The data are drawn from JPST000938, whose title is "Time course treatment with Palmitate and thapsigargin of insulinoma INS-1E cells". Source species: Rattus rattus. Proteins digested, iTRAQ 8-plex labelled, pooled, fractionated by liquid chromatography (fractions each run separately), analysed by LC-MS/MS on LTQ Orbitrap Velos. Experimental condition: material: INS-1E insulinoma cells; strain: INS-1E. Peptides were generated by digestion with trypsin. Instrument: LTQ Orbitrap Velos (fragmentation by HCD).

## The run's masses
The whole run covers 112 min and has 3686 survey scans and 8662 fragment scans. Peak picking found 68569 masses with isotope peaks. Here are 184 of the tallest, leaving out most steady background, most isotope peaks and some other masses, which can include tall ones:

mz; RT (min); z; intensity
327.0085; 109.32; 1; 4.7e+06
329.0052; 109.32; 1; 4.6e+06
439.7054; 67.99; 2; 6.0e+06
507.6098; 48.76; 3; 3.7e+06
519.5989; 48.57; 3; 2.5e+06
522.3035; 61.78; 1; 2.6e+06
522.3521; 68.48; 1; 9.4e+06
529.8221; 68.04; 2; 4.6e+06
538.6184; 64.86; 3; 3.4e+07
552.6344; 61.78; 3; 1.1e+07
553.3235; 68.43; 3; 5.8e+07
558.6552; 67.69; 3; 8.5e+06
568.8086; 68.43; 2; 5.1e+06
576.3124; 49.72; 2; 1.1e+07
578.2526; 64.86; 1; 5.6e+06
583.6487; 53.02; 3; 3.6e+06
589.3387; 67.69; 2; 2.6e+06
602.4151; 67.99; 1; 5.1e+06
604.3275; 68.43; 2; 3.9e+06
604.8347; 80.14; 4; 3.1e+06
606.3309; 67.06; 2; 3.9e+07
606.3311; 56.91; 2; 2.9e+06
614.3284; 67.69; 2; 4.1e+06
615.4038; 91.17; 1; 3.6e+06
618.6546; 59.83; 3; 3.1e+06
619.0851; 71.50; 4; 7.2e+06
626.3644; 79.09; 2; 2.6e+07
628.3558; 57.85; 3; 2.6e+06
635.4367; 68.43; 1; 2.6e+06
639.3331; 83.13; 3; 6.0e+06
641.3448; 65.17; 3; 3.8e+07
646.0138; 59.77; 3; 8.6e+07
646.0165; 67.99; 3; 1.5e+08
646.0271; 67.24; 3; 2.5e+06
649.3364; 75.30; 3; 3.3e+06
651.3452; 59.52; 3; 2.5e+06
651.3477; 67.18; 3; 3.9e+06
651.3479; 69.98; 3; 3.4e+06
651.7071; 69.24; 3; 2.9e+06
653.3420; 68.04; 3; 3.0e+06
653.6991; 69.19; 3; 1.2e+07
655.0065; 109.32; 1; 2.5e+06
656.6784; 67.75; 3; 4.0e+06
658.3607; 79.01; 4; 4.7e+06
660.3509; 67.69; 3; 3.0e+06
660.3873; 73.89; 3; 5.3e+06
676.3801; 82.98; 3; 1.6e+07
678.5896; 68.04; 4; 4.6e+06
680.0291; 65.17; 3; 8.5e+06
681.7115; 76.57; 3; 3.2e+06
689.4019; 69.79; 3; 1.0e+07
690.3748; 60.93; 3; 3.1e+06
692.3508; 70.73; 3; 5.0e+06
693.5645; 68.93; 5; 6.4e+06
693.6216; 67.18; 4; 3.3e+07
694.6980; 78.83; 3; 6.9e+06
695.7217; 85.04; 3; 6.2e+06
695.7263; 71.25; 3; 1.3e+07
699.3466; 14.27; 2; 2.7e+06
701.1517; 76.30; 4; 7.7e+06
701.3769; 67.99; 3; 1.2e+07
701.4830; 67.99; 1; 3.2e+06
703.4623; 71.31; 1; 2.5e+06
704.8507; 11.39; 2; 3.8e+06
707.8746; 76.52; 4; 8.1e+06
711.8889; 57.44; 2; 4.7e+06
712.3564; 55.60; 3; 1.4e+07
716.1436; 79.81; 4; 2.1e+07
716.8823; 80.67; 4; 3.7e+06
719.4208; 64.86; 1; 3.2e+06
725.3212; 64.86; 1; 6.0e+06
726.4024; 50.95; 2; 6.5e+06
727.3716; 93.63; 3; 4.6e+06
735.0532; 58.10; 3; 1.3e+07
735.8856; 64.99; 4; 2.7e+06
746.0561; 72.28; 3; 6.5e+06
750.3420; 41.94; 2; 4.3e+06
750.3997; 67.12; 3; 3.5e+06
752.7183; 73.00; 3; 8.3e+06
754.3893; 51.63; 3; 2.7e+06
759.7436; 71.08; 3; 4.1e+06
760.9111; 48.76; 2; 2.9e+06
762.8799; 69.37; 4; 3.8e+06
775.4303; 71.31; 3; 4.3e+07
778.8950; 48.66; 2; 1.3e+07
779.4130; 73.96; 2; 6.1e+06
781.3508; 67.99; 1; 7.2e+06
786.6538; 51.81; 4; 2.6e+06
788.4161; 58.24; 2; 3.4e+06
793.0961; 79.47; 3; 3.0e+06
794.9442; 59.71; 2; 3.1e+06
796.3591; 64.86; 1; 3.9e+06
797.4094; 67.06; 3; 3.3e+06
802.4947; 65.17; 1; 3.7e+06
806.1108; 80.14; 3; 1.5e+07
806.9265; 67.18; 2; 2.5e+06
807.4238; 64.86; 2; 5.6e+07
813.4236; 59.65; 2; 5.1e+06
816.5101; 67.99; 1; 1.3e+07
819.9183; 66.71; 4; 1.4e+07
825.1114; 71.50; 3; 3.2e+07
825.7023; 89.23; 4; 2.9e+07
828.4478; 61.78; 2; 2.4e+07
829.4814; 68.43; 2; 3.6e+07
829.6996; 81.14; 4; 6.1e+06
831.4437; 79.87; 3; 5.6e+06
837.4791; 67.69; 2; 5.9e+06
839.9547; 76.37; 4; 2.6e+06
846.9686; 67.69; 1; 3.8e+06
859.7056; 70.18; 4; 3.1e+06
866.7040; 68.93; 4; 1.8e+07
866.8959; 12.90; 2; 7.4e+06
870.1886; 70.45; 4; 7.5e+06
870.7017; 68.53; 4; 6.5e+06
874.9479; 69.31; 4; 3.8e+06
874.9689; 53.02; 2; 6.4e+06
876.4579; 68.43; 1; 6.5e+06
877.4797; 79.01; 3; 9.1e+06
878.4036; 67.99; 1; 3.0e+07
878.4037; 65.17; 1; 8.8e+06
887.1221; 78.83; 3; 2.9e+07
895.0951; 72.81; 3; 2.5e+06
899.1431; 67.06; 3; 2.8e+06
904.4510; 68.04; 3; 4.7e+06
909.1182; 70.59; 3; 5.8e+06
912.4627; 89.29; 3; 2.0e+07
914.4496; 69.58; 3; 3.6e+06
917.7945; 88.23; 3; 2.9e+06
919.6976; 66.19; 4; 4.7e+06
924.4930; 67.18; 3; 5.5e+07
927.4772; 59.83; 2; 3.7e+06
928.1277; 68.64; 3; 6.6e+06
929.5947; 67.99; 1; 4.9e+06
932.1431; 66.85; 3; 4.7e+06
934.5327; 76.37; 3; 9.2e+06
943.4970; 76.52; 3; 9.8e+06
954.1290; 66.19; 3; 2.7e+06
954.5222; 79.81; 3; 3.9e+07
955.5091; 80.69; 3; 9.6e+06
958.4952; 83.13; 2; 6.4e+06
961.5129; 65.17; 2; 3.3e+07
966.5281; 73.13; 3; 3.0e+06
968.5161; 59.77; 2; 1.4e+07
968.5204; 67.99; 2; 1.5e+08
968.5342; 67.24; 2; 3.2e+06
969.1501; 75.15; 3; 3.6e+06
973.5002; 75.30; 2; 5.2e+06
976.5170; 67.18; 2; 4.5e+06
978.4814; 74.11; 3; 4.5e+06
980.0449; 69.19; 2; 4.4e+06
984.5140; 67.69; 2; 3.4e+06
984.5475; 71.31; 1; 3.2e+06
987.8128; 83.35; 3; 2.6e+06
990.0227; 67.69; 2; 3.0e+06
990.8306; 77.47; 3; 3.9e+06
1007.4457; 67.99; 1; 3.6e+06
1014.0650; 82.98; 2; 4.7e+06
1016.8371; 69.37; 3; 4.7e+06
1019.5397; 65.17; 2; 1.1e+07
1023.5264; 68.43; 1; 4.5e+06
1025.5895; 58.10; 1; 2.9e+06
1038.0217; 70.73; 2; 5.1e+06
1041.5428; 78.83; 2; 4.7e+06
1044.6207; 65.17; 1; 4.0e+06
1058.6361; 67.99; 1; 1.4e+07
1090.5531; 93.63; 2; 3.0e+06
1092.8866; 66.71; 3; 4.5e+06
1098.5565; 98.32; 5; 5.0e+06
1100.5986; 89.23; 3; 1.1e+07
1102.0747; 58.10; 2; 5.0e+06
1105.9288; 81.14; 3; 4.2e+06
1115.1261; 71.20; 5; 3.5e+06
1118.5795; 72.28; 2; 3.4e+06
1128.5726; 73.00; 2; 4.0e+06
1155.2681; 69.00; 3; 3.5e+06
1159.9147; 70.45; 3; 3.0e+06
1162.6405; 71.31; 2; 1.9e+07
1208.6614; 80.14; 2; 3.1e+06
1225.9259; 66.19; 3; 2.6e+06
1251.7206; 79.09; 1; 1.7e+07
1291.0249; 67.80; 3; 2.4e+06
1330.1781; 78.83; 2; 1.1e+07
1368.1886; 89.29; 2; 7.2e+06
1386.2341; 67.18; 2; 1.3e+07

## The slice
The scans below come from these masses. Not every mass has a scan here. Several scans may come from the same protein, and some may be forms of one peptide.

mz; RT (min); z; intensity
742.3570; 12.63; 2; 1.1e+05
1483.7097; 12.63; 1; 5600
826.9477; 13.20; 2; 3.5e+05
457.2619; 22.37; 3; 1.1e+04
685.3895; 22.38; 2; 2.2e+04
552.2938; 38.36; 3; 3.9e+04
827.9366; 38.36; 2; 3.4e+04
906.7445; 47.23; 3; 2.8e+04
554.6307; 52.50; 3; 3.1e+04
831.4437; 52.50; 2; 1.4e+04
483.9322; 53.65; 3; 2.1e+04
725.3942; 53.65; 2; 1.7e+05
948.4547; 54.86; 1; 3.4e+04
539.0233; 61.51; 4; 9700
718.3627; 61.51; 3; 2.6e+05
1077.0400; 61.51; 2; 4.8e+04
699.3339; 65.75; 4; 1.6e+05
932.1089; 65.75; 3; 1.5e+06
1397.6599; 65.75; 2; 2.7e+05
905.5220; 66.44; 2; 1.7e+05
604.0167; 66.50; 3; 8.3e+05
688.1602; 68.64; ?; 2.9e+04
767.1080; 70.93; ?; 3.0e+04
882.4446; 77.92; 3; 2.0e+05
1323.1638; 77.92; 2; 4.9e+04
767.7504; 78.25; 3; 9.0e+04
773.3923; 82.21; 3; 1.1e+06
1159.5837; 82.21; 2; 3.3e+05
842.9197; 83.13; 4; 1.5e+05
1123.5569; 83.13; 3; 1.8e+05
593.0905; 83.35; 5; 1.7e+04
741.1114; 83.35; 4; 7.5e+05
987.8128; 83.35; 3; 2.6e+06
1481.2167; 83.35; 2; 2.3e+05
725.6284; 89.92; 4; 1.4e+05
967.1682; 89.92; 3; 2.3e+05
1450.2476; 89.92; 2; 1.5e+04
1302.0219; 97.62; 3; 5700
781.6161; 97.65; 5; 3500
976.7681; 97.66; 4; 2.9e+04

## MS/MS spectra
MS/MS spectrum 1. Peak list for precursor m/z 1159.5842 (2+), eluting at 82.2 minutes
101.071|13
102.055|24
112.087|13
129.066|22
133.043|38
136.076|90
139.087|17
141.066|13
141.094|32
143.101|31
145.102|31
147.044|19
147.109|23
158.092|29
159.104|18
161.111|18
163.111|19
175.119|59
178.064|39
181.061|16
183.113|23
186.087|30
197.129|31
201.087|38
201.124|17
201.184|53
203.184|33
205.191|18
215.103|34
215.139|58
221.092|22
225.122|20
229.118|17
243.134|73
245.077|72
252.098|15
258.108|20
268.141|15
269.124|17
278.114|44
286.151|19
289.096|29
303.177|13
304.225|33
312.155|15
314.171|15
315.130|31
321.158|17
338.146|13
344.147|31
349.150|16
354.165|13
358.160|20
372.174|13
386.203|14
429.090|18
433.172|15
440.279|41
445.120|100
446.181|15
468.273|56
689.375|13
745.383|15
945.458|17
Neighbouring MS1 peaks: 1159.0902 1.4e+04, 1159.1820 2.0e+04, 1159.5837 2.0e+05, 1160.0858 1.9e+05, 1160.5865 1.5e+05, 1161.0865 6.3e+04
Match: [iTRAQ8plex]-YYGGAEVVDEIELLC[Carbamidomethyl]QR (prob. 0.90)
Source protein: Serine hydroxymethyltransferase (Shmt2, A6HQW0, Rattus norvegicus)
Explained peaks: 136.076 Imm-Y | 175.119 y1 | 468.273 b1 | 278.114 int YGG | 440.279 a1 | 133.043 Imm-C(cam) | 344.147 int VDE | 315.130 int GGAE | 186.087 int GGA | 158.092 y1-NH3 | 102.055 Imm-E | 358.160 int DEI | 258.108 int GAE | 286.151 y2-NH3 | 945.458 b6 | 349.150 int YGGA | 314.171 int VVD | 745.383 b4 | 446.181 y3-NH3 | 101.071 Imm-Q | 354.165 int EIE-H2O | 689.375 y5 | 303.177 y2 | 372.174 int EIE | 112.087 Imm-R-NH3

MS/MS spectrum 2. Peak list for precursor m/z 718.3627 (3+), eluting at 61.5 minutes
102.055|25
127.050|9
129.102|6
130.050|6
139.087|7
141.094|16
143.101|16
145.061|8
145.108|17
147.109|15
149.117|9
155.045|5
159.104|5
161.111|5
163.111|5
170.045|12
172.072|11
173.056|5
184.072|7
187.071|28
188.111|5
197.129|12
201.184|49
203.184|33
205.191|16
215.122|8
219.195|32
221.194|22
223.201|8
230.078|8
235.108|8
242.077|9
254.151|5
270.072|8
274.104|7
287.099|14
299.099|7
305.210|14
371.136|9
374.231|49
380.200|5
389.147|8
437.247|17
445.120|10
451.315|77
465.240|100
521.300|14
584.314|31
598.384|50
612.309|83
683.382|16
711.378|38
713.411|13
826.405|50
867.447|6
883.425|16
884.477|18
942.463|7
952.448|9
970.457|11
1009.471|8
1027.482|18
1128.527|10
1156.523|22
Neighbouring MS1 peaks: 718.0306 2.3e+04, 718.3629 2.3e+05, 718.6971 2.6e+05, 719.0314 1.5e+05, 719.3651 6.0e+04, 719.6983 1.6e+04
Match: [iTRAQ8plex]-C[Carbamidomethyl]FVDGSGEIGNDFK[iTRAQ8plex] (prob. 0.99)
Source protein: Coxsackievirus and adenovirus receptor homolog (Cxadr, Q9R066, Rattus norvegicus)
Explained peaks: 465.240 b1 | 612.309 b2 | 451.315 y1 | 826.405 b4 | 598.384 y2 | 711.378 b3 | 584.314 a2 | 187.071 int GE | 102.055 Imm-E | 1156.523 b8 | 884.477 y5 | 1027.482 b7 | 437.247 a1 | 683.382 a3 | 883.425 b5 | 305.210 intact tag | 287.099 int GND | 713.411 y3 | 970.457 b6 | 172.072 int GN | 1128.527 a8 | 127.050 int GS-H2O | 952.448 b6-H2O | 1009.471 b7-H2O | 230.078 int ND | 145.061 int GS | 942.463 a6 | 274.104 int SGE | 867.447 y5-NH3 | 173.056 int DG

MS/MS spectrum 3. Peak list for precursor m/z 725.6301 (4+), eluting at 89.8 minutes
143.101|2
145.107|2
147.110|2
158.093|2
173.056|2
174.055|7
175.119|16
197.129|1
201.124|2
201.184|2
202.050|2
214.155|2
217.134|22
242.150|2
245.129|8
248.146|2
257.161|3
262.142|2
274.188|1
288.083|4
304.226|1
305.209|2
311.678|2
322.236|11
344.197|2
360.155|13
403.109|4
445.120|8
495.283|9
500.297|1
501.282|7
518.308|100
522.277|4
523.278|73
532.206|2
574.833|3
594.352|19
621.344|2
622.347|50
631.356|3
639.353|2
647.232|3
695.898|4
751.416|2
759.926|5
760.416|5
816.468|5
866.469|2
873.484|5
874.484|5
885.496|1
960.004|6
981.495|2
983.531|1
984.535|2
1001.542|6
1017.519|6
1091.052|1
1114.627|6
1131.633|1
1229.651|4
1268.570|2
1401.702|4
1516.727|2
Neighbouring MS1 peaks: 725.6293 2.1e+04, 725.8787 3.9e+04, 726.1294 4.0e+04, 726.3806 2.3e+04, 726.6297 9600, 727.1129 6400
Match: [iTRAQ8plex]-W[Dioxidation]VPFDGDDIQLEFVRIDPFVR (prob. 0.90)
Source protein: Dolichyl-diphosphooligosaccharide--protein glycosyltransferase 48 kDa subunit (Ddost, Q641Y0, Rattus norvegicus)
Explained peaks: 518.308 y4 | 523.278 b1 | 622.347 b2 | 217.134 int PF-CO | 594.352 a2 | 175.119 y1 | 360.155 int PFD | 495.283 a1 | 245.129 int PF | 1017.519 y17++ | 960.004 y16++ | 816.468 y13++ | 759.926 y12++ | 760.416 y12++ isotope | 288.083 int DGD | 403.109 int DGDD | 695.898 y11++ | 647.232 int PFDGDD | 257.161 y2-NH3 | 574.833 y9++ | 344.197 int VPF | 751.416 y12-NH3++ | 532.206 int PFDGD | 242.150 int IQ | 639.353 y10++ | 1268.570 b8 | 214.155 int IQ-CO | 173.056 int DG | 305.209 intact tag | 981.495 b5 | 866.469 b4 | 158.093 y1-NH3 | 1091.052 y18++ | 1131.633 y9-NH3 | 274.188 y2 | 197.129 int VP | 500.297 y4-H2O | 885.496 y7-NH3

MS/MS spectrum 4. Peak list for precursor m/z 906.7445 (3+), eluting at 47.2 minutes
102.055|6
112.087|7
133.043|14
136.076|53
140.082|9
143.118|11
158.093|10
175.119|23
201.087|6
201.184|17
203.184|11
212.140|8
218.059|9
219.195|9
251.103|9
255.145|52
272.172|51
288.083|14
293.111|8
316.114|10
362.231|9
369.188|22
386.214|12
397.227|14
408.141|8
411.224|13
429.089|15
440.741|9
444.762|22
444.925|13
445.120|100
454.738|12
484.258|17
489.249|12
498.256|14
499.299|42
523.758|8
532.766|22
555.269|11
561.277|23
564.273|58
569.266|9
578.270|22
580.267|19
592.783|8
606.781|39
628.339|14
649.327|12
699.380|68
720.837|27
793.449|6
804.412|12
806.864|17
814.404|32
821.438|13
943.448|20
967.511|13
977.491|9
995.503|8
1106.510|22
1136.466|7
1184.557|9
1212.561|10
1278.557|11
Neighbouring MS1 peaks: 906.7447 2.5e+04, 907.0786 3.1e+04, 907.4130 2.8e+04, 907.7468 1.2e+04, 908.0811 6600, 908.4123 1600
Match: [iTRAQ8plex]-GRSSESSC[Carbamidomethyl]GLDGDYEDAELNPR (prob. 0.99)
Source protein: Breakpoint cluster region protein (Bcr, F1LXF1, Rattus norvegicus)
Explained peaks: 699.380 y6 | 136.076 Imm-Y | 255.145 y2-NH3 | 272.172 y2 | 499.299 y4 | 606.781 b9++ | 814.404 y7 | 720.837 b11++ | 175.119 y1 | 578.270 b8++ | 369.188 y3-NH3 | 1106.510 y9 | 943.448 y8 | 806.864 b13++ | 628.339 y5 | 133.043 Imm-C(cam) | 288.083 int DGD | 498.256 b7++ | 411.224 b5++ | 821.438 b5 | 967.511 a7 | 386.214 y3 | 804.412 b5-NH3 | 489.249 b7-H2O++ | 454.738 b6++ | 1278.557 y11 | 1212.561 b9 | 316.114 int EDA | 158.093 y1-NH3 | 1184.557 a9 | 218.059 int C[Carbamidomethyl]G | 362.231 b1 | 977.491 b7-H2O | 569.266 b8-H2O++ | 408.141 int DYE | 293.111 int YE | 995.503 b7 | 112.087 Imm-R-NH3 | 201.087 int AE | 102.055 Imm-E | 793.449 a5

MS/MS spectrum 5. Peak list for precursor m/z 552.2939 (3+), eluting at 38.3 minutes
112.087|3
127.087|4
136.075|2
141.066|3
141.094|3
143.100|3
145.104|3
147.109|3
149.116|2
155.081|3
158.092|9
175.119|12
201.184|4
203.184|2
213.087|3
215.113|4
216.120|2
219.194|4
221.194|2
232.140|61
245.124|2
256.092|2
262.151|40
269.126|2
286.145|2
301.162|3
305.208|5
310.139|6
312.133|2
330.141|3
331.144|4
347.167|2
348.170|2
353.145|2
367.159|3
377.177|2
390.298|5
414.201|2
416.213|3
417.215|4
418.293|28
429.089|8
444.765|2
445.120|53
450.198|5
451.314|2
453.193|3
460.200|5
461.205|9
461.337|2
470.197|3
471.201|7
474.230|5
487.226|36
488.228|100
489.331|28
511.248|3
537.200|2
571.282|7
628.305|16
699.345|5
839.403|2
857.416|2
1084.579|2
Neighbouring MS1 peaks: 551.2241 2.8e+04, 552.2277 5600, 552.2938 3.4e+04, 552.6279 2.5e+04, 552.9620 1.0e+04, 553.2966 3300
Match: [iTRAQ8plex]-IAPPDGTAGPPDSR (prob. 0.99)
Source protein: HECT domain E3 ubiquitin protein ligase 4 (Hectd4, A0A8I5ZZM0, Rattus norvegicus)
Explained peaks: 262.151 y2 | 418.293 b1 | 489.331 b2 | 628.305 y6 | 175.119 y1 | 158.092 y1-NH3 | 571.282 y5 | 310.139 int PPD | 474.230 y4 | 305.208 intact tag | 699.345 y7 | 390.298 a1 | 112.087 Imm-R-NH3 | 367.159 int PPDG | 286.145 y5++ | 461.337 a2 | 839.403 y9-H2O | 377.177 y3 | 245.124 y2-NH3 | 857.416 y9

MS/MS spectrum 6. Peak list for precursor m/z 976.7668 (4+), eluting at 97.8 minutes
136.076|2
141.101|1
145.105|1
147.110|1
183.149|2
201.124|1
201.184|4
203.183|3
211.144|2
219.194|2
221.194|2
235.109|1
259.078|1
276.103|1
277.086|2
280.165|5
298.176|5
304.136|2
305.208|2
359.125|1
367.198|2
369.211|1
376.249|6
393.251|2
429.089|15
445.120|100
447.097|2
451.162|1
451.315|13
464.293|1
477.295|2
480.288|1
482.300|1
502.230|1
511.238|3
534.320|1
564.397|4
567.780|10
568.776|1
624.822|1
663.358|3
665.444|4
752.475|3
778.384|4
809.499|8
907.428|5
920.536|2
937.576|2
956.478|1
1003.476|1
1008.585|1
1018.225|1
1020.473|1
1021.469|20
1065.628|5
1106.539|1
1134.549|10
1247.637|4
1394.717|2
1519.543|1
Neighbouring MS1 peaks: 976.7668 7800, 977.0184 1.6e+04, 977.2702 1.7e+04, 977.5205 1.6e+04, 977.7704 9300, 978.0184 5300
Match: [iTRAQ8plex]-ATGEDENILFSPLSIALAM[Oxidation]GVM[Oxidation]ELGAQGSTLK[iTRAQ8plex] (prob. 0.99)
Source protein: Neuroserpin (Serpini1, Q9JLD2, Rattus norvegicus)
Explained peaks: 1021.469 b7 | 451.315 y1 | 1134.549 b8 | 809.499 y5 | 376.249 b1 | 280.165 int SPL-H2O | 907.428 b6 | 1065.628 y8 | 298.176 int SPL | 778.384 b5 | 1247.637 b9 | 665.444 y3 | 564.397 y2 | 663.358 b4 | 752.475 y4 | 477.295 b2 | 304.136 int M[Oxidation]GV | 1394.717 b10 | 305.208 intact tag | 920.536 y6-NH3 | 276.103 int AM[Oxidation]G | 534.320 b3 | 482.300 int PLSIA | 1008.585 y7 | 451.162 int M[Oxidation]GVM[Oxidation] | 1003.476 b7-H2O

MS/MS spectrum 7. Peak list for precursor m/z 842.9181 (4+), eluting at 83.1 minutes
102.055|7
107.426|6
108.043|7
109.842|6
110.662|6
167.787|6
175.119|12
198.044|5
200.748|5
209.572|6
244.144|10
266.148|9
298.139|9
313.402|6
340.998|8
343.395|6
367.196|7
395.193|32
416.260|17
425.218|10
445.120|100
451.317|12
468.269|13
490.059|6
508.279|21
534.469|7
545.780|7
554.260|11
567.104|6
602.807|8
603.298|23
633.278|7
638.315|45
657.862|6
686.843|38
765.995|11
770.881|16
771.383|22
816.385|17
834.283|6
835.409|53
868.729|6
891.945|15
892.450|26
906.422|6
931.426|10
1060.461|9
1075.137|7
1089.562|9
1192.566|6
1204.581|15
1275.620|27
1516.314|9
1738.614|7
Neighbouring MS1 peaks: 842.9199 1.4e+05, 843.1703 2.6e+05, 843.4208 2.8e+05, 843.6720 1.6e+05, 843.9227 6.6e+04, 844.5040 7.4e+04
Match: [iTRAQ8plex]-YGGQEHLDAPPAELLLAQTEDYVEYSR (prob. 0.99)
Source protein: Pre-mRNA-splicing factor SLU7 (Slu7, Q80ZG5, Rattus norvegicus)
Explained peaks: 835.409 b13++ | 638.315 b9++ | 686.843 b10++ | 395.193 int PPAE | 1275.620 b9 | 892.450 b14++ isotope | 771.383 b12++ isotope | 508.279 int PPAEL | 816.385 y6 | 770.881 b12++ | 891.945 b14++ | 1204.581 b8 | 468.269 b1 | 175.119 y1 | 554.260 y4 | 931.426 y7 | 425.218 y3 | 244.144 y2-H2O | 1060.461 y8 | 1089.562 b7 | 266.148 int APP | 298.139 int PAE | 602.807 b8++ | 102.055 Imm-E | 906.422 y15-NH3++

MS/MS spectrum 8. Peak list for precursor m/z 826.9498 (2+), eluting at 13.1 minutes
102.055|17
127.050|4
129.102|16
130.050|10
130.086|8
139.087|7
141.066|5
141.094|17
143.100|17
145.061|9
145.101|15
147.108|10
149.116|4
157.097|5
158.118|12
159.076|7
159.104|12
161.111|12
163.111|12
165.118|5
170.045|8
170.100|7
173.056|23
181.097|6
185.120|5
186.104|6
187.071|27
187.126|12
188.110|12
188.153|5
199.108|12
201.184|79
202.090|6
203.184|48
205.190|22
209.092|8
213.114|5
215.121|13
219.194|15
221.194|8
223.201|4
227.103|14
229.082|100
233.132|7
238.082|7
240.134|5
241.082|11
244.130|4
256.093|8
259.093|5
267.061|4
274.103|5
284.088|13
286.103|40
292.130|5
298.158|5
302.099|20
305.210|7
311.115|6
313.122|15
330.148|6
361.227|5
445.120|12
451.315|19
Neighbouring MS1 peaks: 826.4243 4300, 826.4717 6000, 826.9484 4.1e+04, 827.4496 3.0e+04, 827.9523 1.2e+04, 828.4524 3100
Match: [Acetyl]-ADGEEPEK[iTRAQ8plex]K[iTRAQ8plex] (prob. 0.45); else something unlisted (prob. 0.55)
Source protein: NEDD8-activating enzyme E1 catalytic subunit (Uba3, Q99MI7, Rattus norvegicus), if the peptide is right
Explained peaks: 229.082 b2 | 286.103 b3 | 451.315 y1 | 102.055 Imm-E | 305.210 intact tag

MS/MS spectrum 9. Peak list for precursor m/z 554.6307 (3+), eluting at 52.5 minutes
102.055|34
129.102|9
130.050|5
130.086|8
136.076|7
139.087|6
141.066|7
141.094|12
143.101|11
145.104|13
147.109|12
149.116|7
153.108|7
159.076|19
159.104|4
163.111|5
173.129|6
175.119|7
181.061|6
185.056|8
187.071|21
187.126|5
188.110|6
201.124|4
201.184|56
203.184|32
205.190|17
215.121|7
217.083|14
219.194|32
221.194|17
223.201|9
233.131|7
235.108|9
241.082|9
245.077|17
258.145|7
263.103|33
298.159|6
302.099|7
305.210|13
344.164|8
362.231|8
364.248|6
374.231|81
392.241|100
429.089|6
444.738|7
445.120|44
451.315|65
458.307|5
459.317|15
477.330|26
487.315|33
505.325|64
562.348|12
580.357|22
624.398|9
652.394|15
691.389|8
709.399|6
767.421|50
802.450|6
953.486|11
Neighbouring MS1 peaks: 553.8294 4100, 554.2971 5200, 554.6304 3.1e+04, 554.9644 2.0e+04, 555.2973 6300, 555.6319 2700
Match: [iTRAQ8plex]-SIFDADEEK[iTRAQ8plex] (prob. 0.99)
Source protein: Nondiscriminating glutamyl-tRNA synthetase EARS2, mitochondrial (Ears2, M0RAI4, Rattus norvegicus)
Explained peaks: 392.241 b1 | 451.315 y1 | 505.325 b2 | 767.421 b4 | 102.055 Imm-E | 487.315 b2-H2O | 477.330 a2 | 580.357 y2 | 652.394 b3 | 305.210 intact tag | 562.348 y2-H2O | 953.486 b6 | 624.398 a3 | 691.389 y3-H2O | 302.099 int DAD | 364.248 a1 | 709.399 y3

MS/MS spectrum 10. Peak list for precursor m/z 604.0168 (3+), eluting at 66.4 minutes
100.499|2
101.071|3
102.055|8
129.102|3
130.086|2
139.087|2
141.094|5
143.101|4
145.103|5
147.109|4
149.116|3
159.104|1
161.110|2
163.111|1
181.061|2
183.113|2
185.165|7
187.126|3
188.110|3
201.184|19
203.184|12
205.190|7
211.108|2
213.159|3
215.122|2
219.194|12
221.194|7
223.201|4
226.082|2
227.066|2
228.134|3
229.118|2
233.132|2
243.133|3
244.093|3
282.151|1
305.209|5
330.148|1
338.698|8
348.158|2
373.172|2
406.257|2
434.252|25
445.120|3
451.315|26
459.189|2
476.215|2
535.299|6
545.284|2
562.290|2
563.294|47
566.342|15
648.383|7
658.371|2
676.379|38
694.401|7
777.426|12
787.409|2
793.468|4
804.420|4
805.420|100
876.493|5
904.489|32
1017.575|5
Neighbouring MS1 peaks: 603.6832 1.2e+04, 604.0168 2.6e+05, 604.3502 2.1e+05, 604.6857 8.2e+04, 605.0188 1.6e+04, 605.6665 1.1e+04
Match: [iTRAQ8plex]-EELEVLVQDK[iTRAQ8plex] (prob. 0.99)
Source protein: Dihydropyrimidinase-related protein 1 (Crmp1, Q62950, Rattus norvegicus)
Explained peaks: 805.420 b4 | 563.294 b2 | 676.379 b3 | 904.489 b5 | 451.315 y1 | 434.252 b1 | 566.342 y2 | 777.426 a4 | 338.698 y3-H2O++ | 102.055 Imm-E | 185.165 int VL-CO | 694.401 y3 | 648.383 a3 | 535.299 a2 | 876.493 a5 | 305.209 intact tag | 1017.575 b6 | 793.468 y4 | 243.133 int EL | 244.093 int QD | 213.159 int VL | 101.071 Imm-Q | 228.134 int VQ | 211.108 int EV-H2O | 406.257 a1 | 545.284 b2-H2O | 787.409 b4-H2O | 658.371 b3-H2O | 229.118 int EV

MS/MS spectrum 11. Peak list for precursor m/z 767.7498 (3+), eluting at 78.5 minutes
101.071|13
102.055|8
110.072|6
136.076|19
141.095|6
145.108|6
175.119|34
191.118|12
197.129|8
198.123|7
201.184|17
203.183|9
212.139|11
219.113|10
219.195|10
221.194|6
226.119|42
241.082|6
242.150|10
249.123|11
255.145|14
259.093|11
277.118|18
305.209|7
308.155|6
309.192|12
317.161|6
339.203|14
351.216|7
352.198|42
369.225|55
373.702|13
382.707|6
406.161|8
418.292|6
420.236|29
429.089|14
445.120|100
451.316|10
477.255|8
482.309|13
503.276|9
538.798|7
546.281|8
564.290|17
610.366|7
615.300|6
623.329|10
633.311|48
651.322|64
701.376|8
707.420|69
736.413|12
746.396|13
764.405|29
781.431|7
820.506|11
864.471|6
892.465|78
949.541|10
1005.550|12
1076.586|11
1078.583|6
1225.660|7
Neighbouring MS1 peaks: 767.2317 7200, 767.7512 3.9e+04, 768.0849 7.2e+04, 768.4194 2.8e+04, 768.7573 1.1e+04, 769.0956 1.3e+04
Match: [iTRAQ8plex]-DGSSIQIAFEEIPQLPPR (prob. 0.99)
Source protein: C2CD2-like (C2cd2l, F7EUW3, Rattus norvegicus)
Explained peaks: 892.465 b6 | 707.420 y6 | 651.322 b4 | 369.225 y3 | 633.311 b4-H2O | 352.198 y3-NH3 | 226.119 int PQ | 175.119 y1 | 420.236 b1 | 764.405 b5 | 277.118 int FE | 564.290 b3 | 255.145 y2-NH3 | 339.203 int IPQ | 482.309 y4 | 746.396 b5-H2O | 101.071 Imm-Q | 191.118 int AF-CO | 736.413 a5 | 1005.550 b7 | 820.506 y7 | 249.123 int FE-CO | 259.093 int EE | 1076.586 b8 | 242.150 int IQ | 623.329 a4 | 219.113 int AF | 949.541 y8 | 477.255 b2 | 546.281 b3-H2O | 102.055 Imm-E | 406.161 int FEE | 198.123 int PQ-CO | 351.216 y3-H2O | 1225.660 y10 | 305.209 intact tag | 610.366 y5 | 241.082 int EE-H2O | 864.471 a6 | 1078.583 y9

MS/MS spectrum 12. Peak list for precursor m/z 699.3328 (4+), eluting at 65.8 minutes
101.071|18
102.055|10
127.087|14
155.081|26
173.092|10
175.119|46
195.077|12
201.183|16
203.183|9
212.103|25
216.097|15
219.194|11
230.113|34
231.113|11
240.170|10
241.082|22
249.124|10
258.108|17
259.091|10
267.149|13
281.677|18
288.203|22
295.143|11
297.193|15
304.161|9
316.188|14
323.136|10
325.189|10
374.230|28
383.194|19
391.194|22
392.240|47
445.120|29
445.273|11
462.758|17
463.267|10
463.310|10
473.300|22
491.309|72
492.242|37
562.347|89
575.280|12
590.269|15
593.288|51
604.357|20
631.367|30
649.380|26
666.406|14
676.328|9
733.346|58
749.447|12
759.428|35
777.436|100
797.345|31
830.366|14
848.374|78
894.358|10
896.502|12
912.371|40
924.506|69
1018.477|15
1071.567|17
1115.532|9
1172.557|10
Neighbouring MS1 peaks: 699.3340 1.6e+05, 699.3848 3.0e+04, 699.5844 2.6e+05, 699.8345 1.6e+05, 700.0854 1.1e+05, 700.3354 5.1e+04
Match: [iTRAQ8plex]-SVASQFFTQEEGPGIDGM[Oxidation]TTSER (prob. 0.99)
Source protein: Symplekin scaffold protein (Sympk, A0A0G2K1E5, Rattus norvegicus)
Explained peaks: 777.436 b5 | 562.347 b3 | 848.374 y8-CH4SO | 491.309 b2 | 924.506 b6 | 733.346 y7-CH4SO | 593.288 y5 | 392.240 b1 | 175.119 y1 | 912.371 y8 | 492.242 y4 | 759.428 b5-H2O | 230.113 int TQ | 797.345 y7 | 631.367 b4-H2O | 649.380 b4 | 155.081 int GP | 212.103 int GPG | 391.194 y3 | 241.082 int EE-H2O | 473.300 b2-H2O | 383.194 int PGID | 101.071 Imm-Q | 1071.567 b7 | 258.108 int QE | 216.097 int SQ | 590.269 y11++ | 1018.477 y10-CH4SO | 127.087 int GP-CO | 267.149 int FF-CO | 749.447 a5 | 896.502 a6 | 575.280 y5-H2O | 231.113 int FT-H2O | 295.143 int FF | 325.189 int GPGI | 1172.557 y12-CH4SO | 259.091 int EE | 249.124 int FT | 894.358 y8-H2O | 102.055 Imm-E | 1115.532 y11-CH4SO | 304.161 y2 | 676.328 y6-CH4SO

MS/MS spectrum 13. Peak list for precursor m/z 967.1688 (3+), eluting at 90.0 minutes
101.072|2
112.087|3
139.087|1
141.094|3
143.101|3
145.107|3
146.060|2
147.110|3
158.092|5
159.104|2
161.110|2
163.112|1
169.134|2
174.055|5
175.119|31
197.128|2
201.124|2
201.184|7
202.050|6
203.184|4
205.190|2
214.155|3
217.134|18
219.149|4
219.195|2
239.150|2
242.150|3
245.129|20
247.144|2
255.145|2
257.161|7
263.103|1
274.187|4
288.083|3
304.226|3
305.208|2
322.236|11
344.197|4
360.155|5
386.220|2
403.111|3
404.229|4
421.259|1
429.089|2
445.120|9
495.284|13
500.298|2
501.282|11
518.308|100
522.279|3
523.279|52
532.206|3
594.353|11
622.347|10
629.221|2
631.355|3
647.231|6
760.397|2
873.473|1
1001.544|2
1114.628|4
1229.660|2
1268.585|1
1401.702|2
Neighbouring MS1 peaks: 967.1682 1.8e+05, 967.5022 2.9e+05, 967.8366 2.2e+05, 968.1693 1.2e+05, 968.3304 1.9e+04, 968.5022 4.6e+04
Match: [iTRAQ8plex]-W[Dioxidation]VPFDGDDIQLEFVRIDPFVR (prob. 0.40); else something unlisted (prob. 0.60)
Source protein: Dolichyl-diphosphooligosaccharide--protein glycosyltransferase 48 kDa subunit (Ddost, Q641Y0, Rattus norvegicus), if the peptide is right
Explained peaks: 518.308 y4 | 523.279 b1 | 175.119 y1 | 245.129 int PF | 217.134 int PF-CO | 495.284 a1 | 594.353 a2 | 622.347 b2 | 257.161 y2-NH3 | 647.231 int PFDGDD | 158.092 y1-NH3 | 360.155 int PFD | 274.187 y2 | 219.149 int FV-CO | 344.197 int VPF | 404.229 y3-NH3 | 532.206 int PFDGD | 288.083 int DGD | 403.111 int DGDD | 112.087 Imm-R-NH3 | 242.150 int IQ | 214.155 int IQ-CO | 247.144 int FV | 500.298 y4-H2O | 305.208 intact tag | 197.128 int VP | 101.072 Imm-Q | 169.134 int VP-CO | 421.259 y3 | 1268.585 b8 | 263.103 int FD

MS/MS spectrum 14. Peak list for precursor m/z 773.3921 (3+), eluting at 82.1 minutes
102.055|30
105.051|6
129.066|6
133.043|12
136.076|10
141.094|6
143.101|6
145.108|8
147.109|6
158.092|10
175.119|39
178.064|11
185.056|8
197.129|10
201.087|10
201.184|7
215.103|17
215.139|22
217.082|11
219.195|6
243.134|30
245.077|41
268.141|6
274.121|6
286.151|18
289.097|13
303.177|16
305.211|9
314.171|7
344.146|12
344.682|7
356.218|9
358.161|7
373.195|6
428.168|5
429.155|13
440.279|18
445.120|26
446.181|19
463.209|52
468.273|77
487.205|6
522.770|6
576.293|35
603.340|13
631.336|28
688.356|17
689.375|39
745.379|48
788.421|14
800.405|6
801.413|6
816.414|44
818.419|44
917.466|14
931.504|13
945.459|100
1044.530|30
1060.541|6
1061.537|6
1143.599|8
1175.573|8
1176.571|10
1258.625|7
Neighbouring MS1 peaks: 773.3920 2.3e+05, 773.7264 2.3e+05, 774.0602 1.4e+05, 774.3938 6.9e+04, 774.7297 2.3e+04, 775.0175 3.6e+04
Same neutral mass as scan 1, in a different charge state and at about the same time. Recurring here: scan 1's b1, b4, b6, y1, y2 and y5.
Match: [iTRAQ8plex]-YYGGAEVVDEIELLC[Carbamidomethyl]QR (prob. 0.99)
Source protein: Serine hydroxymethyltransferase (Shmt2, A6HQW0, Rattus norvegicus)
Explained peaks: 945.459 b6 | 468.273 b1 | 463.209 y3 | 745.379 b4 | 818.419 y6 | 816.414 b5 | 245.077 int DE | 175.119 y1 | 689.375 y5 | 576.293 y4 | 1044.530 b7 | 102.055 Imm-E | 243.134 int EI | 631.336 b2 | 215.139 int EI-CO | 446.181 y3-NH3 | 440.279 a1 | 286.151 y2-NH3 | 688.356 b3 | 215.103 int VD | 303.177 y2 | 788.421 a5 | 917.466 a6 | 289.097 int C[Carbamidomethyl]Q | 603.340 a2 | 931.504 y7 | 133.043 Imm-C(cam) | 344.146 int VDE | 217.082 int DE-CO | 136.076 Imm-Y | 1176.571 y9 isotope | 158.092 y1-NH3 | 201.087 int AE | 305.211 intact tag | 356.218 int IEL | 1143.599 b8 | 1175.573 y9 | 314.171 int VVD | 1258.625 b9 | 358.161 int DEI | 1061.537 y8 isotope | 1060.541 y8 | 487.205 int DEIE | 129.066 int GA | 801.413 y6-H2O isotope | 800.405 y6-H2O | 274.121 int LC[Carbamidomethyl]

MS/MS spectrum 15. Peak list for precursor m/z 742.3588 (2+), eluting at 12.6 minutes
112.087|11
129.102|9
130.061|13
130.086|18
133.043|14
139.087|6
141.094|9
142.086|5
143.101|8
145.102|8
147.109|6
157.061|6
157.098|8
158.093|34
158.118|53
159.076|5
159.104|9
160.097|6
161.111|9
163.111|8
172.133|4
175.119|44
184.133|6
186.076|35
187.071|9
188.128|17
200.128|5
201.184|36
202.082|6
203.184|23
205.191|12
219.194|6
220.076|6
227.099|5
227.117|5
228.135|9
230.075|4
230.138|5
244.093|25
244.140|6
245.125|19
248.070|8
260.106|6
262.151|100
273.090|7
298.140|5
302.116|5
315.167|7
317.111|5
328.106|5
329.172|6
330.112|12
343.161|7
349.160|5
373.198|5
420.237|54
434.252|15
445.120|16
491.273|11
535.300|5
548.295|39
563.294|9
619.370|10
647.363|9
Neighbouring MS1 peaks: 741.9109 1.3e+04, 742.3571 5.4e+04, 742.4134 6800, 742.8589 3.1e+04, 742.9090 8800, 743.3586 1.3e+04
Match: [iTRAQ8plex]-DAGVVC[Carbamidomethyl]SNDSR (prob. 0.99)
Source protein: Galectin-3-binding protein (Lgals3bp, O70513, Rattus norvegicus)
Explained peaks: 262.151 y2 | 420.237 b1 | 175.119 y1 | 548.295 b3 | 158.093 y1-NH3 | 245.125 y2-NH3 | 133.043 Imm-C(cam) | 491.273 b2 | 112.087 Imm-R-NH3 | 619.370 a4 | 647.363 b4 | 228.135 int AGV | 244.140 y2-H2O | 317.111 int SND

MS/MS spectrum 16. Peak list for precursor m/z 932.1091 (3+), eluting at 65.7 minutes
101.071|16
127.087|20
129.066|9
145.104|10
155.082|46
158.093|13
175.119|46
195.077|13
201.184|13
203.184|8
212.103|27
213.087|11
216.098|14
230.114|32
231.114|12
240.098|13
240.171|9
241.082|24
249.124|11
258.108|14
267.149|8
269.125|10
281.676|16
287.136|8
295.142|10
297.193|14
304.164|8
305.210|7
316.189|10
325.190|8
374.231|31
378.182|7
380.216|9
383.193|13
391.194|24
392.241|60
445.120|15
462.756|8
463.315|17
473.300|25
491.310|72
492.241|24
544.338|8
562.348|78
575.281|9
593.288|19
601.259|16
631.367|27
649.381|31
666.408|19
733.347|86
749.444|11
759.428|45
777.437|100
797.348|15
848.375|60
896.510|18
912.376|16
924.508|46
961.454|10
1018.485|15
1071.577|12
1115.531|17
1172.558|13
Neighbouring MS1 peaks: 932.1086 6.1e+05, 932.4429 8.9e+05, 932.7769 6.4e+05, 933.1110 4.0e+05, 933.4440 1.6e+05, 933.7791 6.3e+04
The same neutral mass as scan 12, at another charge and at about the same time. Shared peaks include scan 12's b7, y1, y2, y3, y4, y5, y7 and y8.
Match: [iTRAQ8plex]-SVASQFFTQEEGPGIDGM[Oxidation]TTSER (prob. 0.99)
Source protein: Symplekin scaffold protein (Sympk, A0A0G2K1E5, Rattus norvegicus)
Explained peaks: 777.437 b5 | 733.347 y7-CH4SO | 562.348 b3 | 491.310 b2 | 392.241 b1 | 848.375 y8-CH4SO | 924.508 b6 | 175.119 y1 | 155.082 int GP | 759.428 b5-H2O | 230.114 int TQ | 649.381 b4 | 212.103 int GPG | 631.367 b4-H2O | 473.300 b2-H2O | 391.194 y3 | 492.241 y4 | 127.087 int GP-CO | 593.288 y5 | 896.510 a6 | 463.315 a2 | 1115.531 y11-CH4SO | 912.376 y8 | 101.071 Imm-Q | 1018.485 y10-CH4SO | 797.348 y7 | 216.098 int SQ | 258.108 int QE | 1172.558 y12-CH4SO | 158.093 y1-NH3 | 240.098 int QE-H2O | 383.193 int PGID | 231.114 int FT-H2O | 1071.577 b7 | 749.444 a5 | 249.124 int FT | 295.142 int FF | 961.454 y9-CH4SO | 575.281 y5-H2O | 544.338 b3-H2O | 287.136 y2-NH3 | 325.190 int GPGI | 304.164 y2 | 267.149 int FF-CO | 305.210 intact tag

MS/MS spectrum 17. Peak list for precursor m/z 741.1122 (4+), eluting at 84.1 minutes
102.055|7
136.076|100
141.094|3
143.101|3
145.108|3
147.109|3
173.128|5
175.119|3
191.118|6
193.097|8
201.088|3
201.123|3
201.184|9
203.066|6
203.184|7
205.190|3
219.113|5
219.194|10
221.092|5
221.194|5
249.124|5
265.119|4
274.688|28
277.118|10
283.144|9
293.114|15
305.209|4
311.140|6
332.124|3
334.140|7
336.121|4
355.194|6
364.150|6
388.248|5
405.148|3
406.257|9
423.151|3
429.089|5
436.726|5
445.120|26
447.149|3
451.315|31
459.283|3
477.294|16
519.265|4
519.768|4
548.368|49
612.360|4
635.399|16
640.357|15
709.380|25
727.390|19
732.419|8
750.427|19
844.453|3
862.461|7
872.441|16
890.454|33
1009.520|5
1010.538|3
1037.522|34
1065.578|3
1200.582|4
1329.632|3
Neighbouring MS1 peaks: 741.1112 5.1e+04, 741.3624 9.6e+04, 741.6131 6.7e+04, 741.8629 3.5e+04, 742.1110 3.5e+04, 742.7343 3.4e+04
Match: [iTRAQ8plex]-TAYSYFYEAFEGYDSIDSPK[iTRAQ8plex] (prob. 0.99)
Source protein: 26S proteasome non-ATPase regulatory subunit 11 (Psmd11, F1LMZ8, Rattus norvegicus)
Explained peaks: 136.076 Imm-Y | 548.368 y2 | 1037.522 b6 | 890.454 b5 | 451.315 y1 | 274.688 y2++ | 709.380 b4-H2O | 727.390 b4 | 750.427 y4 | 635.399 y3 | 477.294 b2 | 872.441 b5-H2O | 640.357 b3 | 293.114 int YE | 277.118 int FE | 283.144 int YF-CO | 406.257 b1 | 193.097 int GY-CO | 732.419 y4-H2O | 862.461 a5 | 334.140 int FEG | 102.055 Imm-E | 191.118 int AF-CO | 311.140 int YF | 364.150 int YEA | 203.066 int DS | 1009.520 a6 | 173.128 int SI-CO | 249.124 int FE-CO | 221.092 int GY | 219.113 int AF | 1200.582 b7 | 265.119 int YE-CO | 612.360 a3 | 305.209 intact tag | 336.121 int GYD | 201.088 int EA | 1010.538 a6 isotope | 459.283 b2-H2O | 201.123 int SI | 1329.632 b8 | 423.151 int GYDS | 1065.578 y7

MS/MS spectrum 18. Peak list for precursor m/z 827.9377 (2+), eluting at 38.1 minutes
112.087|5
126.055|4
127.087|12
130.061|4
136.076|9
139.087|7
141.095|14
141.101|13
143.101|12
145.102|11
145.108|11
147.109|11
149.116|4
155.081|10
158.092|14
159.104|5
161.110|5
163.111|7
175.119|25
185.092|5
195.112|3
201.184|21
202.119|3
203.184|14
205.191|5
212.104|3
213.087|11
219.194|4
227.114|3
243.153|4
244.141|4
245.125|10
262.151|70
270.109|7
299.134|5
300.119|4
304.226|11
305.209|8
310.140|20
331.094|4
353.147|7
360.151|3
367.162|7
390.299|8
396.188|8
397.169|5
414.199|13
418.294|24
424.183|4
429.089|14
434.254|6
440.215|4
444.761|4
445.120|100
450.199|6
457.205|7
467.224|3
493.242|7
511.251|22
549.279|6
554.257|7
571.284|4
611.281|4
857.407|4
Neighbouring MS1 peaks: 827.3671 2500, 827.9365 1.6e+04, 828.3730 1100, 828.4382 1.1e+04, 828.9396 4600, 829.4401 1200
Same neutral mass as scan 5, at another charge and at about the same time. Shared peaks include that scan's b1, y1, y2, y5 and y9.
Match: [iTRAQ8plex]-IAPPDGTAGPPDSR (prob. 0.90)
Source protein: HECT domain E3 ubiquitin protein ligase 4 (Hectd4, A0A8I5ZZM0, Rattus norvegicus)
Explained peaks: 262.151 y2 | 175.119 y1 | 418.294 b1 | 310.140 int PPD | 158.092 y1-NH3 | 245.125 y2-NH3 | 390.299 a1 | 305.209 intact tag | 270.109 int PDG | 457.205 y4-NH3 | 367.162 int PPDG | 554.257 y5-NH3 | 397.169 int PPDS | 112.087 Imm-R-NH3 | 571.284 y5 | 857.407 y9 | 244.141 y2-H2O | 300.119 int PDS | 611.281 y6-NH3 | 360.151 y3-NH3

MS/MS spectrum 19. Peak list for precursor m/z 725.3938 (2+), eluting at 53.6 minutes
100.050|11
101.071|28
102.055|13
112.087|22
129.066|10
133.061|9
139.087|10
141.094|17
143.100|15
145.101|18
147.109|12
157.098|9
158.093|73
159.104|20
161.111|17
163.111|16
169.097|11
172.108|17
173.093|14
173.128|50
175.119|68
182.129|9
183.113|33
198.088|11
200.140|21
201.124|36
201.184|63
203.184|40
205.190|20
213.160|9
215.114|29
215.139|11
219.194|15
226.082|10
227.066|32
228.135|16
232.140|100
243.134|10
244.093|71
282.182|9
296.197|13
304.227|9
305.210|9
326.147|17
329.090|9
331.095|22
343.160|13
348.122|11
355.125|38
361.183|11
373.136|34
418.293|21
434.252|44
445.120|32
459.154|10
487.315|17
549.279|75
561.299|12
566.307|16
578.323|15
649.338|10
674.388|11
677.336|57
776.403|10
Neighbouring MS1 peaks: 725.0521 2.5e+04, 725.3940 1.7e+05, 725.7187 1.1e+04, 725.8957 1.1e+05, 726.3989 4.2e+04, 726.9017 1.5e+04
Match: [iTRAQ8plex]-EDQVLSLEGR (prob. 0.99)
Source protein: Probable proline--tRNA ligase, mitochondrial (Pars2, Q5M7W7, Rattus norvegicus)
Explained peaks: 232.140 y2 | 549.279 b2 | 158.093 y1-NH3 | 175.119 y1 | 677.336 b3 | 434.252 b1 | 215.114 y2-NH3 | 101.071 Imm-Q | 112.087 Imm-R-NH3 | 102.055 Imm-E | 343.160 y3-H2O | 561.299 y5 | 674.388 y6 | 361.183 y3 | 776.403 b4 | 649.338 a3 | 305.210 intact tag

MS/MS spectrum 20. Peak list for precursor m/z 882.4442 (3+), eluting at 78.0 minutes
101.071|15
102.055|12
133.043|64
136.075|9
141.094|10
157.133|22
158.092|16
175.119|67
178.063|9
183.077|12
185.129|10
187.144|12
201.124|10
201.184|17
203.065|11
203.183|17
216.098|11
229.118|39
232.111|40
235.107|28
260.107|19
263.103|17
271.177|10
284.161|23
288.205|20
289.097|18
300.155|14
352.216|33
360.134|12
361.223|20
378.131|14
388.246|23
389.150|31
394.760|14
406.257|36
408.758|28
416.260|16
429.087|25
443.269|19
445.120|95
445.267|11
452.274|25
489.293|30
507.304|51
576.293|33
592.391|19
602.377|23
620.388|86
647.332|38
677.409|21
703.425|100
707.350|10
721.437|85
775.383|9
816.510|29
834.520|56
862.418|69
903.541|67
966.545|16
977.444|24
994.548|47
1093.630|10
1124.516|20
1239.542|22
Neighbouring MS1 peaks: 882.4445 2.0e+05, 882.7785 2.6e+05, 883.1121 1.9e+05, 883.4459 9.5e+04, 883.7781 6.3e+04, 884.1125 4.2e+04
Match: [iTRAQ8plex]-TTLTLC[Carbamidomethyl]VEAIDFDSQAC[Carbamidomethyl]QLR (prob. 0.99)
Source protein: Protein pelota homolog (Pelo, Q5XIP1, Rattus norvegicus)
Explained peaks: 703.425 b4-H2O | 620.388 b3 | 721.437 b4 | 862.418 y7 | 175.119 y1 | 133.043 Imm-C(cam) | 834.520 b5 | 507.304 b2 | 994.548 b6 | 232.111 int C[Carbamidomethyl]V-CO | 229.118 int VE | 647.332 y5 | 406.257 b1 | 576.293 y4 | 389.150 int C[Carbamidomethyl]VE | 489.293 b2-H2O | 816.510 b5-H2O | 235.107 int DF-CO | 977.444 y8 | 602.377 b3-H2O | 157.133 int AI-CO | 1239.542 y10 | 1124.516 y9 | 288.205 y2 | 592.391 a3 | 260.107 int C[Carbamidomethyl]V | 289.097 int C[Carbamidomethyl]Q | 263.103 int DF | 416.260 y3 | 158.092 y1-NH3 | 966.545 a6 | 101.071 Imm-Q | 300.155 int VEA | 378.131 int DFD | 360.134 int QAC[Carbamidomethyl] | 102.055 Imm-E | 216.098 int SQ | 203.065 int DS | 185.129 int AI | 1093.630 b7 | 271.177 y2-NH3 | 201.124 int VE-CO | 775.383 y6

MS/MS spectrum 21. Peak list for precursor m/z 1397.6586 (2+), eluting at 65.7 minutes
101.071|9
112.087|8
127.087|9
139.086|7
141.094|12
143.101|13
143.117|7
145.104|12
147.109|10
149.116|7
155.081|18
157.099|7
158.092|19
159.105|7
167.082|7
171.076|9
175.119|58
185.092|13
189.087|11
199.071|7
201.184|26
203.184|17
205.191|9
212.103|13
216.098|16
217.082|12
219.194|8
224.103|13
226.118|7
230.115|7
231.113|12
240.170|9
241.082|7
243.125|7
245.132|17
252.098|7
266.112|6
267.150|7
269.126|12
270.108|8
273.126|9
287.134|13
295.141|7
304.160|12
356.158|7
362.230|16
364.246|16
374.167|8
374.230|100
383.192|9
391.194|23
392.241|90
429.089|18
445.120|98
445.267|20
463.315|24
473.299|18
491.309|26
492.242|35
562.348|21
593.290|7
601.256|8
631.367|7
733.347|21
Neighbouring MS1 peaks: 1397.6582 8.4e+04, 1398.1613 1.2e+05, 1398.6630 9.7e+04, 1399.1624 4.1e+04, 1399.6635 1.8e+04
The same neutral mass as scan 12, in a different charge state and at about the same time. Recurring here: that scan's b1, b2, b3, y1, y2, y3, y4 and y5.
Match: [iTRAQ8plex]-SVASQFFTQEEGPGIDGM[Oxidation]TTSER (prob. 0.90)
Source protein: Symplekin scaffold protein (Sympk, A0A0G2K1E5, Rattus norvegicus)
Explained peaks: 392.241 b1 | 175.119 y1 | 492.242 y4 | 491.309 b2 | 463.315 a2 | 391.194 y3 | 562.348 b3 | 733.347 y7-CH4SO | 158.092 y1-NH3 | 473.299 b2-H2O | 364.246 a1 | 287.134 y2-NH3 | 212.103 int GPG | 304.160 y2 | 101.071 Imm-Q | 383.192 int PGID | 374.167 y3-NH3 | 112.087 Imm-R-NH3 | 631.367 b4-H2O | 593.290 y5

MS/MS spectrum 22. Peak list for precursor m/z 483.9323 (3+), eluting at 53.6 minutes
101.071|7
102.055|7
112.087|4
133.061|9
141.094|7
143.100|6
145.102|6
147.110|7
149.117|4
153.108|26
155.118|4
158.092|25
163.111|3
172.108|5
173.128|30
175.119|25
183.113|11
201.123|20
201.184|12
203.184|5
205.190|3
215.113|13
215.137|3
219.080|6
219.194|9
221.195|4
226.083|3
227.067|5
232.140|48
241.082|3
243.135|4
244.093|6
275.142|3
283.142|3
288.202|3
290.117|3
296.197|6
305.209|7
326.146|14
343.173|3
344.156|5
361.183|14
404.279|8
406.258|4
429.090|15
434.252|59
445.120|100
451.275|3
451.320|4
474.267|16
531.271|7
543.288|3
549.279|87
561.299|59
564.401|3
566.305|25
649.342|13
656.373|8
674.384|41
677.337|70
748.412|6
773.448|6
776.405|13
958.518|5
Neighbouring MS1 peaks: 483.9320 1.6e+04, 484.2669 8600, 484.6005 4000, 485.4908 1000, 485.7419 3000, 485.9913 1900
The same neutral mass as scan 19, in a different charge state and at about the same time. Recurring here: scan 19's b2, b3, b4, y1, y2, y3, y5 and y6.
Match: [iTRAQ8plex]-EDQVLSLEGR (prob. 0.99)
Source protein: Probable proline--tRNA ligase, mitochondrial (Pars2, Q5M7W7, Rattus norvegicus)
Explained peaks: 549.279 b2 | 677.337 b3 | 561.299 y5 | 434.252 b1 | 232.140 y2 | 674.384 y6 | 173.128 int LS-CO | 158.092 y1-NH3 | 175.119 y1 | 201.123 int LS | 474.267 y4 | 361.183 y3 | 215.113 y2-NH3 | 649.342 a3 | 776.405 b4 | 183.113 int LS-H2O | 656.373 y6-H2O | 101.071 Imm-Q | 102.055 Imm-E | 305.209 intact tag | 531.271 b2-H2O | 748.412 a4 | 244.093 int DQ | 773.448 y7 | 344.156 y3-NH3 | 958.518 b6-H2O | 112.087 Imm-R-NH3 | 243.135 int LE | 406.258 a1 | 543.288 y5-H2O | 343.173 y3-H2O | 215.137 int LE-CO

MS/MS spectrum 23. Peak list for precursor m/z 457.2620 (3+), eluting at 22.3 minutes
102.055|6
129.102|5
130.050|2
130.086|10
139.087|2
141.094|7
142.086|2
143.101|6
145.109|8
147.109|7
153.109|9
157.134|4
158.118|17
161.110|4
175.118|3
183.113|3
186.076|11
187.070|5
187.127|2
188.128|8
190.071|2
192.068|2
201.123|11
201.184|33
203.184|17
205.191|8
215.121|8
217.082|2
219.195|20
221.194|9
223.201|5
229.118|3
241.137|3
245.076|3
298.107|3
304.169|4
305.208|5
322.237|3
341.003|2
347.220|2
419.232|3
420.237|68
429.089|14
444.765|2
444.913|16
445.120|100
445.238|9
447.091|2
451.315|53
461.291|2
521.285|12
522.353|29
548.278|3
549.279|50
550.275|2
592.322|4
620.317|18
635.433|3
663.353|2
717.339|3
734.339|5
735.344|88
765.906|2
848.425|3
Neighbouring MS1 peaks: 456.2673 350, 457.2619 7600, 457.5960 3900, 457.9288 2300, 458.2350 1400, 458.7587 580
Match: [iTRAQ8plex]-DEADLAK[iTRAQ8plex] (prob. 0.99)
Source protein: ATP-dependent RNA helicase DHX29 (Dhx29, D3ZHW0, Rattus norvegicus)
Explained peaks: 735.344 b4 | 420.237 b1 | 451.315 y1 | 549.279 b2 | 522.353 y2 | 620.317 b3 | 521.285 a2 | 201.123 int DL-CO | 102.055 Imm-E | 305.208 intact tag | 187.070 int AD | 592.322 a3 | 717.339 b4-H2O | 229.118 int DL | 635.433 y3 | 848.425 b5 | 550.275 b2 isotope

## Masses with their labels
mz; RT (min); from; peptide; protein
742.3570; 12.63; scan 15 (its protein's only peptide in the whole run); [iTRAQ8plex]-DAGVVC[Carbamidomethyl]SNDSR; Lgals3bp (rests on one peptide)
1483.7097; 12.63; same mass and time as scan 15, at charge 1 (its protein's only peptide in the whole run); [iTRAQ8plex]-DAGVVC[Carbamidomethyl]SNDSR; Lgals3bp (rests on one peptide)
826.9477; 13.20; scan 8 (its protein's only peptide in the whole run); [Acetyl]-ADGEEPEK[iTRAQ8plex]K[iTRAQ8plex] (only a guess); Uba3, if the peptide is right (rests on one peptide)
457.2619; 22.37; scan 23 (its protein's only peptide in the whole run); [iTRAQ8plex]-DEADLAK[iTRAQ8plex]; Dhx29 (rests on one peptide)
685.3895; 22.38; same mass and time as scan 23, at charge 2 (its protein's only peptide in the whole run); [iTRAQ8plex]-DEADLAK[iTRAQ8plex]; Dhx29 (rests on one peptide)
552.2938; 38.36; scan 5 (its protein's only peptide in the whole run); [iTRAQ8plex]-IAPPDGTAGPPDSR; Hectd4 (rests on one peptide)
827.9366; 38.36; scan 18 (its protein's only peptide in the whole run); [iTRAQ8plex]-IAPPDGTAGPPDSR; Hectd4 (rests on one peptide)
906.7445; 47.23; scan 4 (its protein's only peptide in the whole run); [iTRAQ8plex]-GRSSESSC[Carbamidomethyl]GLDGDYEDAELNPR; Bcr (rests on one peptide)
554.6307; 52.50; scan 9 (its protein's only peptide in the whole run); [iTRAQ8plex]-SIFDADEEK[iTRAQ8plex]; Ears2 (rests on one peptide)
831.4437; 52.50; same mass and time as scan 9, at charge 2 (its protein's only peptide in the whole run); [iTRAQ8plex]-SIFDADEEK[iTRAQ8plex]; Ears2 (rests on one peptide)
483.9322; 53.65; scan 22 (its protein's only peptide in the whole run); [iTRAQ8plex]-EDQVLSLEGR; Pars2 (rests on one peptide)
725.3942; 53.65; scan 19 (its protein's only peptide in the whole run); [iTRAQ8plex]-EDQVLSLEGR; Pars2 (rests on one peptide)
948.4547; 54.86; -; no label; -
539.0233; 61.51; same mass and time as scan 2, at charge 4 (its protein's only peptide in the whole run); [iTRAQ8plex]-C[Carbamidomethyl]FVDGSGEIGNDFK[iTRAQ8plex]; Cxadr (rests on one peptide)
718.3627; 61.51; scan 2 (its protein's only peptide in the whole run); [iTRAQ8plex]-C[Carbamidomethyl]FVDGSGEIGNDFK[iTRAQ8plex]; Cxadr (rests on one peptide)
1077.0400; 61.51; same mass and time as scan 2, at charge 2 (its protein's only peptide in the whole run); [iTRAQ8plex]-C[Carbamidomethyl]FVDGSGEIGNDFK[iTRAQ8plex]; Cxadr (rests on one peptide)
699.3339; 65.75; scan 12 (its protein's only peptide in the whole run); [iTRAQ8plex]-SVASQFFTQEEGPGIDGM[Oxidation]TTSER; Sympk (rests on one peptide)
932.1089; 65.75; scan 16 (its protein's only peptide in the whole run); [iTRAQ8plex]-SVASQFFTQEEGPGIDGM[Oxidation]TTSER; Sympk (rests on one peptide)
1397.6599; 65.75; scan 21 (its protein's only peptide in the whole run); [iTRAQ8plex]-SVASQFFTQEEGPGIDGM[Oxidation]TTSER; Sympk (rests on one peptide)
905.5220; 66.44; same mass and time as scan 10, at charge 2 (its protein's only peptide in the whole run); [iTRAQ8plex]-EELEVLVQDK[iTRAQ8plex]; Crmp1 (rests on one peptide)
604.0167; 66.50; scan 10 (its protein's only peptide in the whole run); [iTRAQ8plex]-EELEVLVQDK[iTRAQ8plex]; Crmp1 (rests on one peptide)
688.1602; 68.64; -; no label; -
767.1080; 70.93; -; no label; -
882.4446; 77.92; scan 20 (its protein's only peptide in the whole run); [iTRAQ8plex]-TTLTLC[Carbamidomethyl]VEAIDFDSQAC[Carbamidomethyl]QLR; Pelo (rests on one peptide)
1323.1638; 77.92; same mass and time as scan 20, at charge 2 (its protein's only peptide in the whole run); [iTRAQ8plex]-TTLTLC[Carbamidomethyl]VEAIDFDSQAC[Carbamidomethyl]QLR; Pelo (rests on one peptide)
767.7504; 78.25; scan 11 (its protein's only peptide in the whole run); [iTRAQ8plex]-DGSSIQIAFEEIPQLPPR; C2cd2l (rests on one peptide)
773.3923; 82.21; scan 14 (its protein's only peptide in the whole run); [iTRAQ8plex]-YYGGAEVVDEIELLC[Carbamidomethyl]QR; Shmt2 (rests on one peptide)
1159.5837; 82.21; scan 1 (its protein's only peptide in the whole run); [iTRAQ8plex]-YYGGAEVVDEIELLC[Carbamidomethyl]QR; Shmt2 (rests on one peptide)
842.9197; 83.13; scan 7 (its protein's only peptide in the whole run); [iTRAQ8plex]-YGGQEHLDAPPAELLLAQTEDYVEYSR; Slu7 (rests on one peptide)
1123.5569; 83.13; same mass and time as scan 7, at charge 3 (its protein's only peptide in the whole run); [iTRAQ8plex]-YGGQEHLDAPPAELLLAQTEDYVEYSR; Slu7 (rests on one peptide)
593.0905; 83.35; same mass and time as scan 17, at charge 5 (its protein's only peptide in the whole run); [iTRAQ8plex]-TAYSYFYEAFEGYDSIDSPK[iTRAQ8plex]; Psmd11 (rests on one peptide)
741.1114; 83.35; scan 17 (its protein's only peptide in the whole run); [iTRAQ8plex]-TAYSYFYEAFEGYDSIDSPK[iTRAQ8plex]; Psmd11 (rests on one peptide)
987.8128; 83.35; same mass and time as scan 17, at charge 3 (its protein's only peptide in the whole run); [iTRAQ8plex]-TAYSYFYEAFEGYDSIDSPK[iTRAQ8plex]; Psmd11 (rests on one peptide)
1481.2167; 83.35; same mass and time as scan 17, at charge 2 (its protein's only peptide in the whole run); [iTRAQ8plex]-TAYSYFYEAFEGYDSIDSPK[iTRAQ8plex]; Psmd11 (rests on one peptide)
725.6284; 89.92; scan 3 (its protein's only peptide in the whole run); [iTRAQ8plex]-W[Dioxidation]VPFDGDDIQLEFVRIDPFVR; Ddost (rests on one peptide)
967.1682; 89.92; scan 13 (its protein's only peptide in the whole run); [iTRAQ8plex]-W[Dioxidation]VPFDGDDIQLEFVRIDPFVR (only a guess); Ddost, if the peptide is right (rests on one peptide)
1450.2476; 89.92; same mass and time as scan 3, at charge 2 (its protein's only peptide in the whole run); [iTRAQ8plex]-W[Dioxidation]VPFDGDDIQLEFVRIDPFVR; Ddost (rests on one peptide)
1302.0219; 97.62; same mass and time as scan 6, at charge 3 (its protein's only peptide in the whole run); [iTRAQ8plex]-ATGEDENILFSPLSIALAM[Oxidation]GVM[Oxidation]ELGAQGSTLK[iTRAQ8plex]; Serpini1 (rests on one peptide)
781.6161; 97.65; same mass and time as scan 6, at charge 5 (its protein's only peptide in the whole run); [iTRAQ8plex]-ATGEDENILFSPLSIALAM[Oxidation]GVM[Oxidation]ELGAQGSTLK[iTRAQ8plex]; Serpini1 (rests on one peptide)
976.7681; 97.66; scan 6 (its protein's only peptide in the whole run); [iTRAQ8plex]-ATGEDENILFSPLSIALAM[Oxidation]GVM[Oxidation]ELGAQGSTLK[iTRAQ8plex]; Serpini1 (rests on one peptide)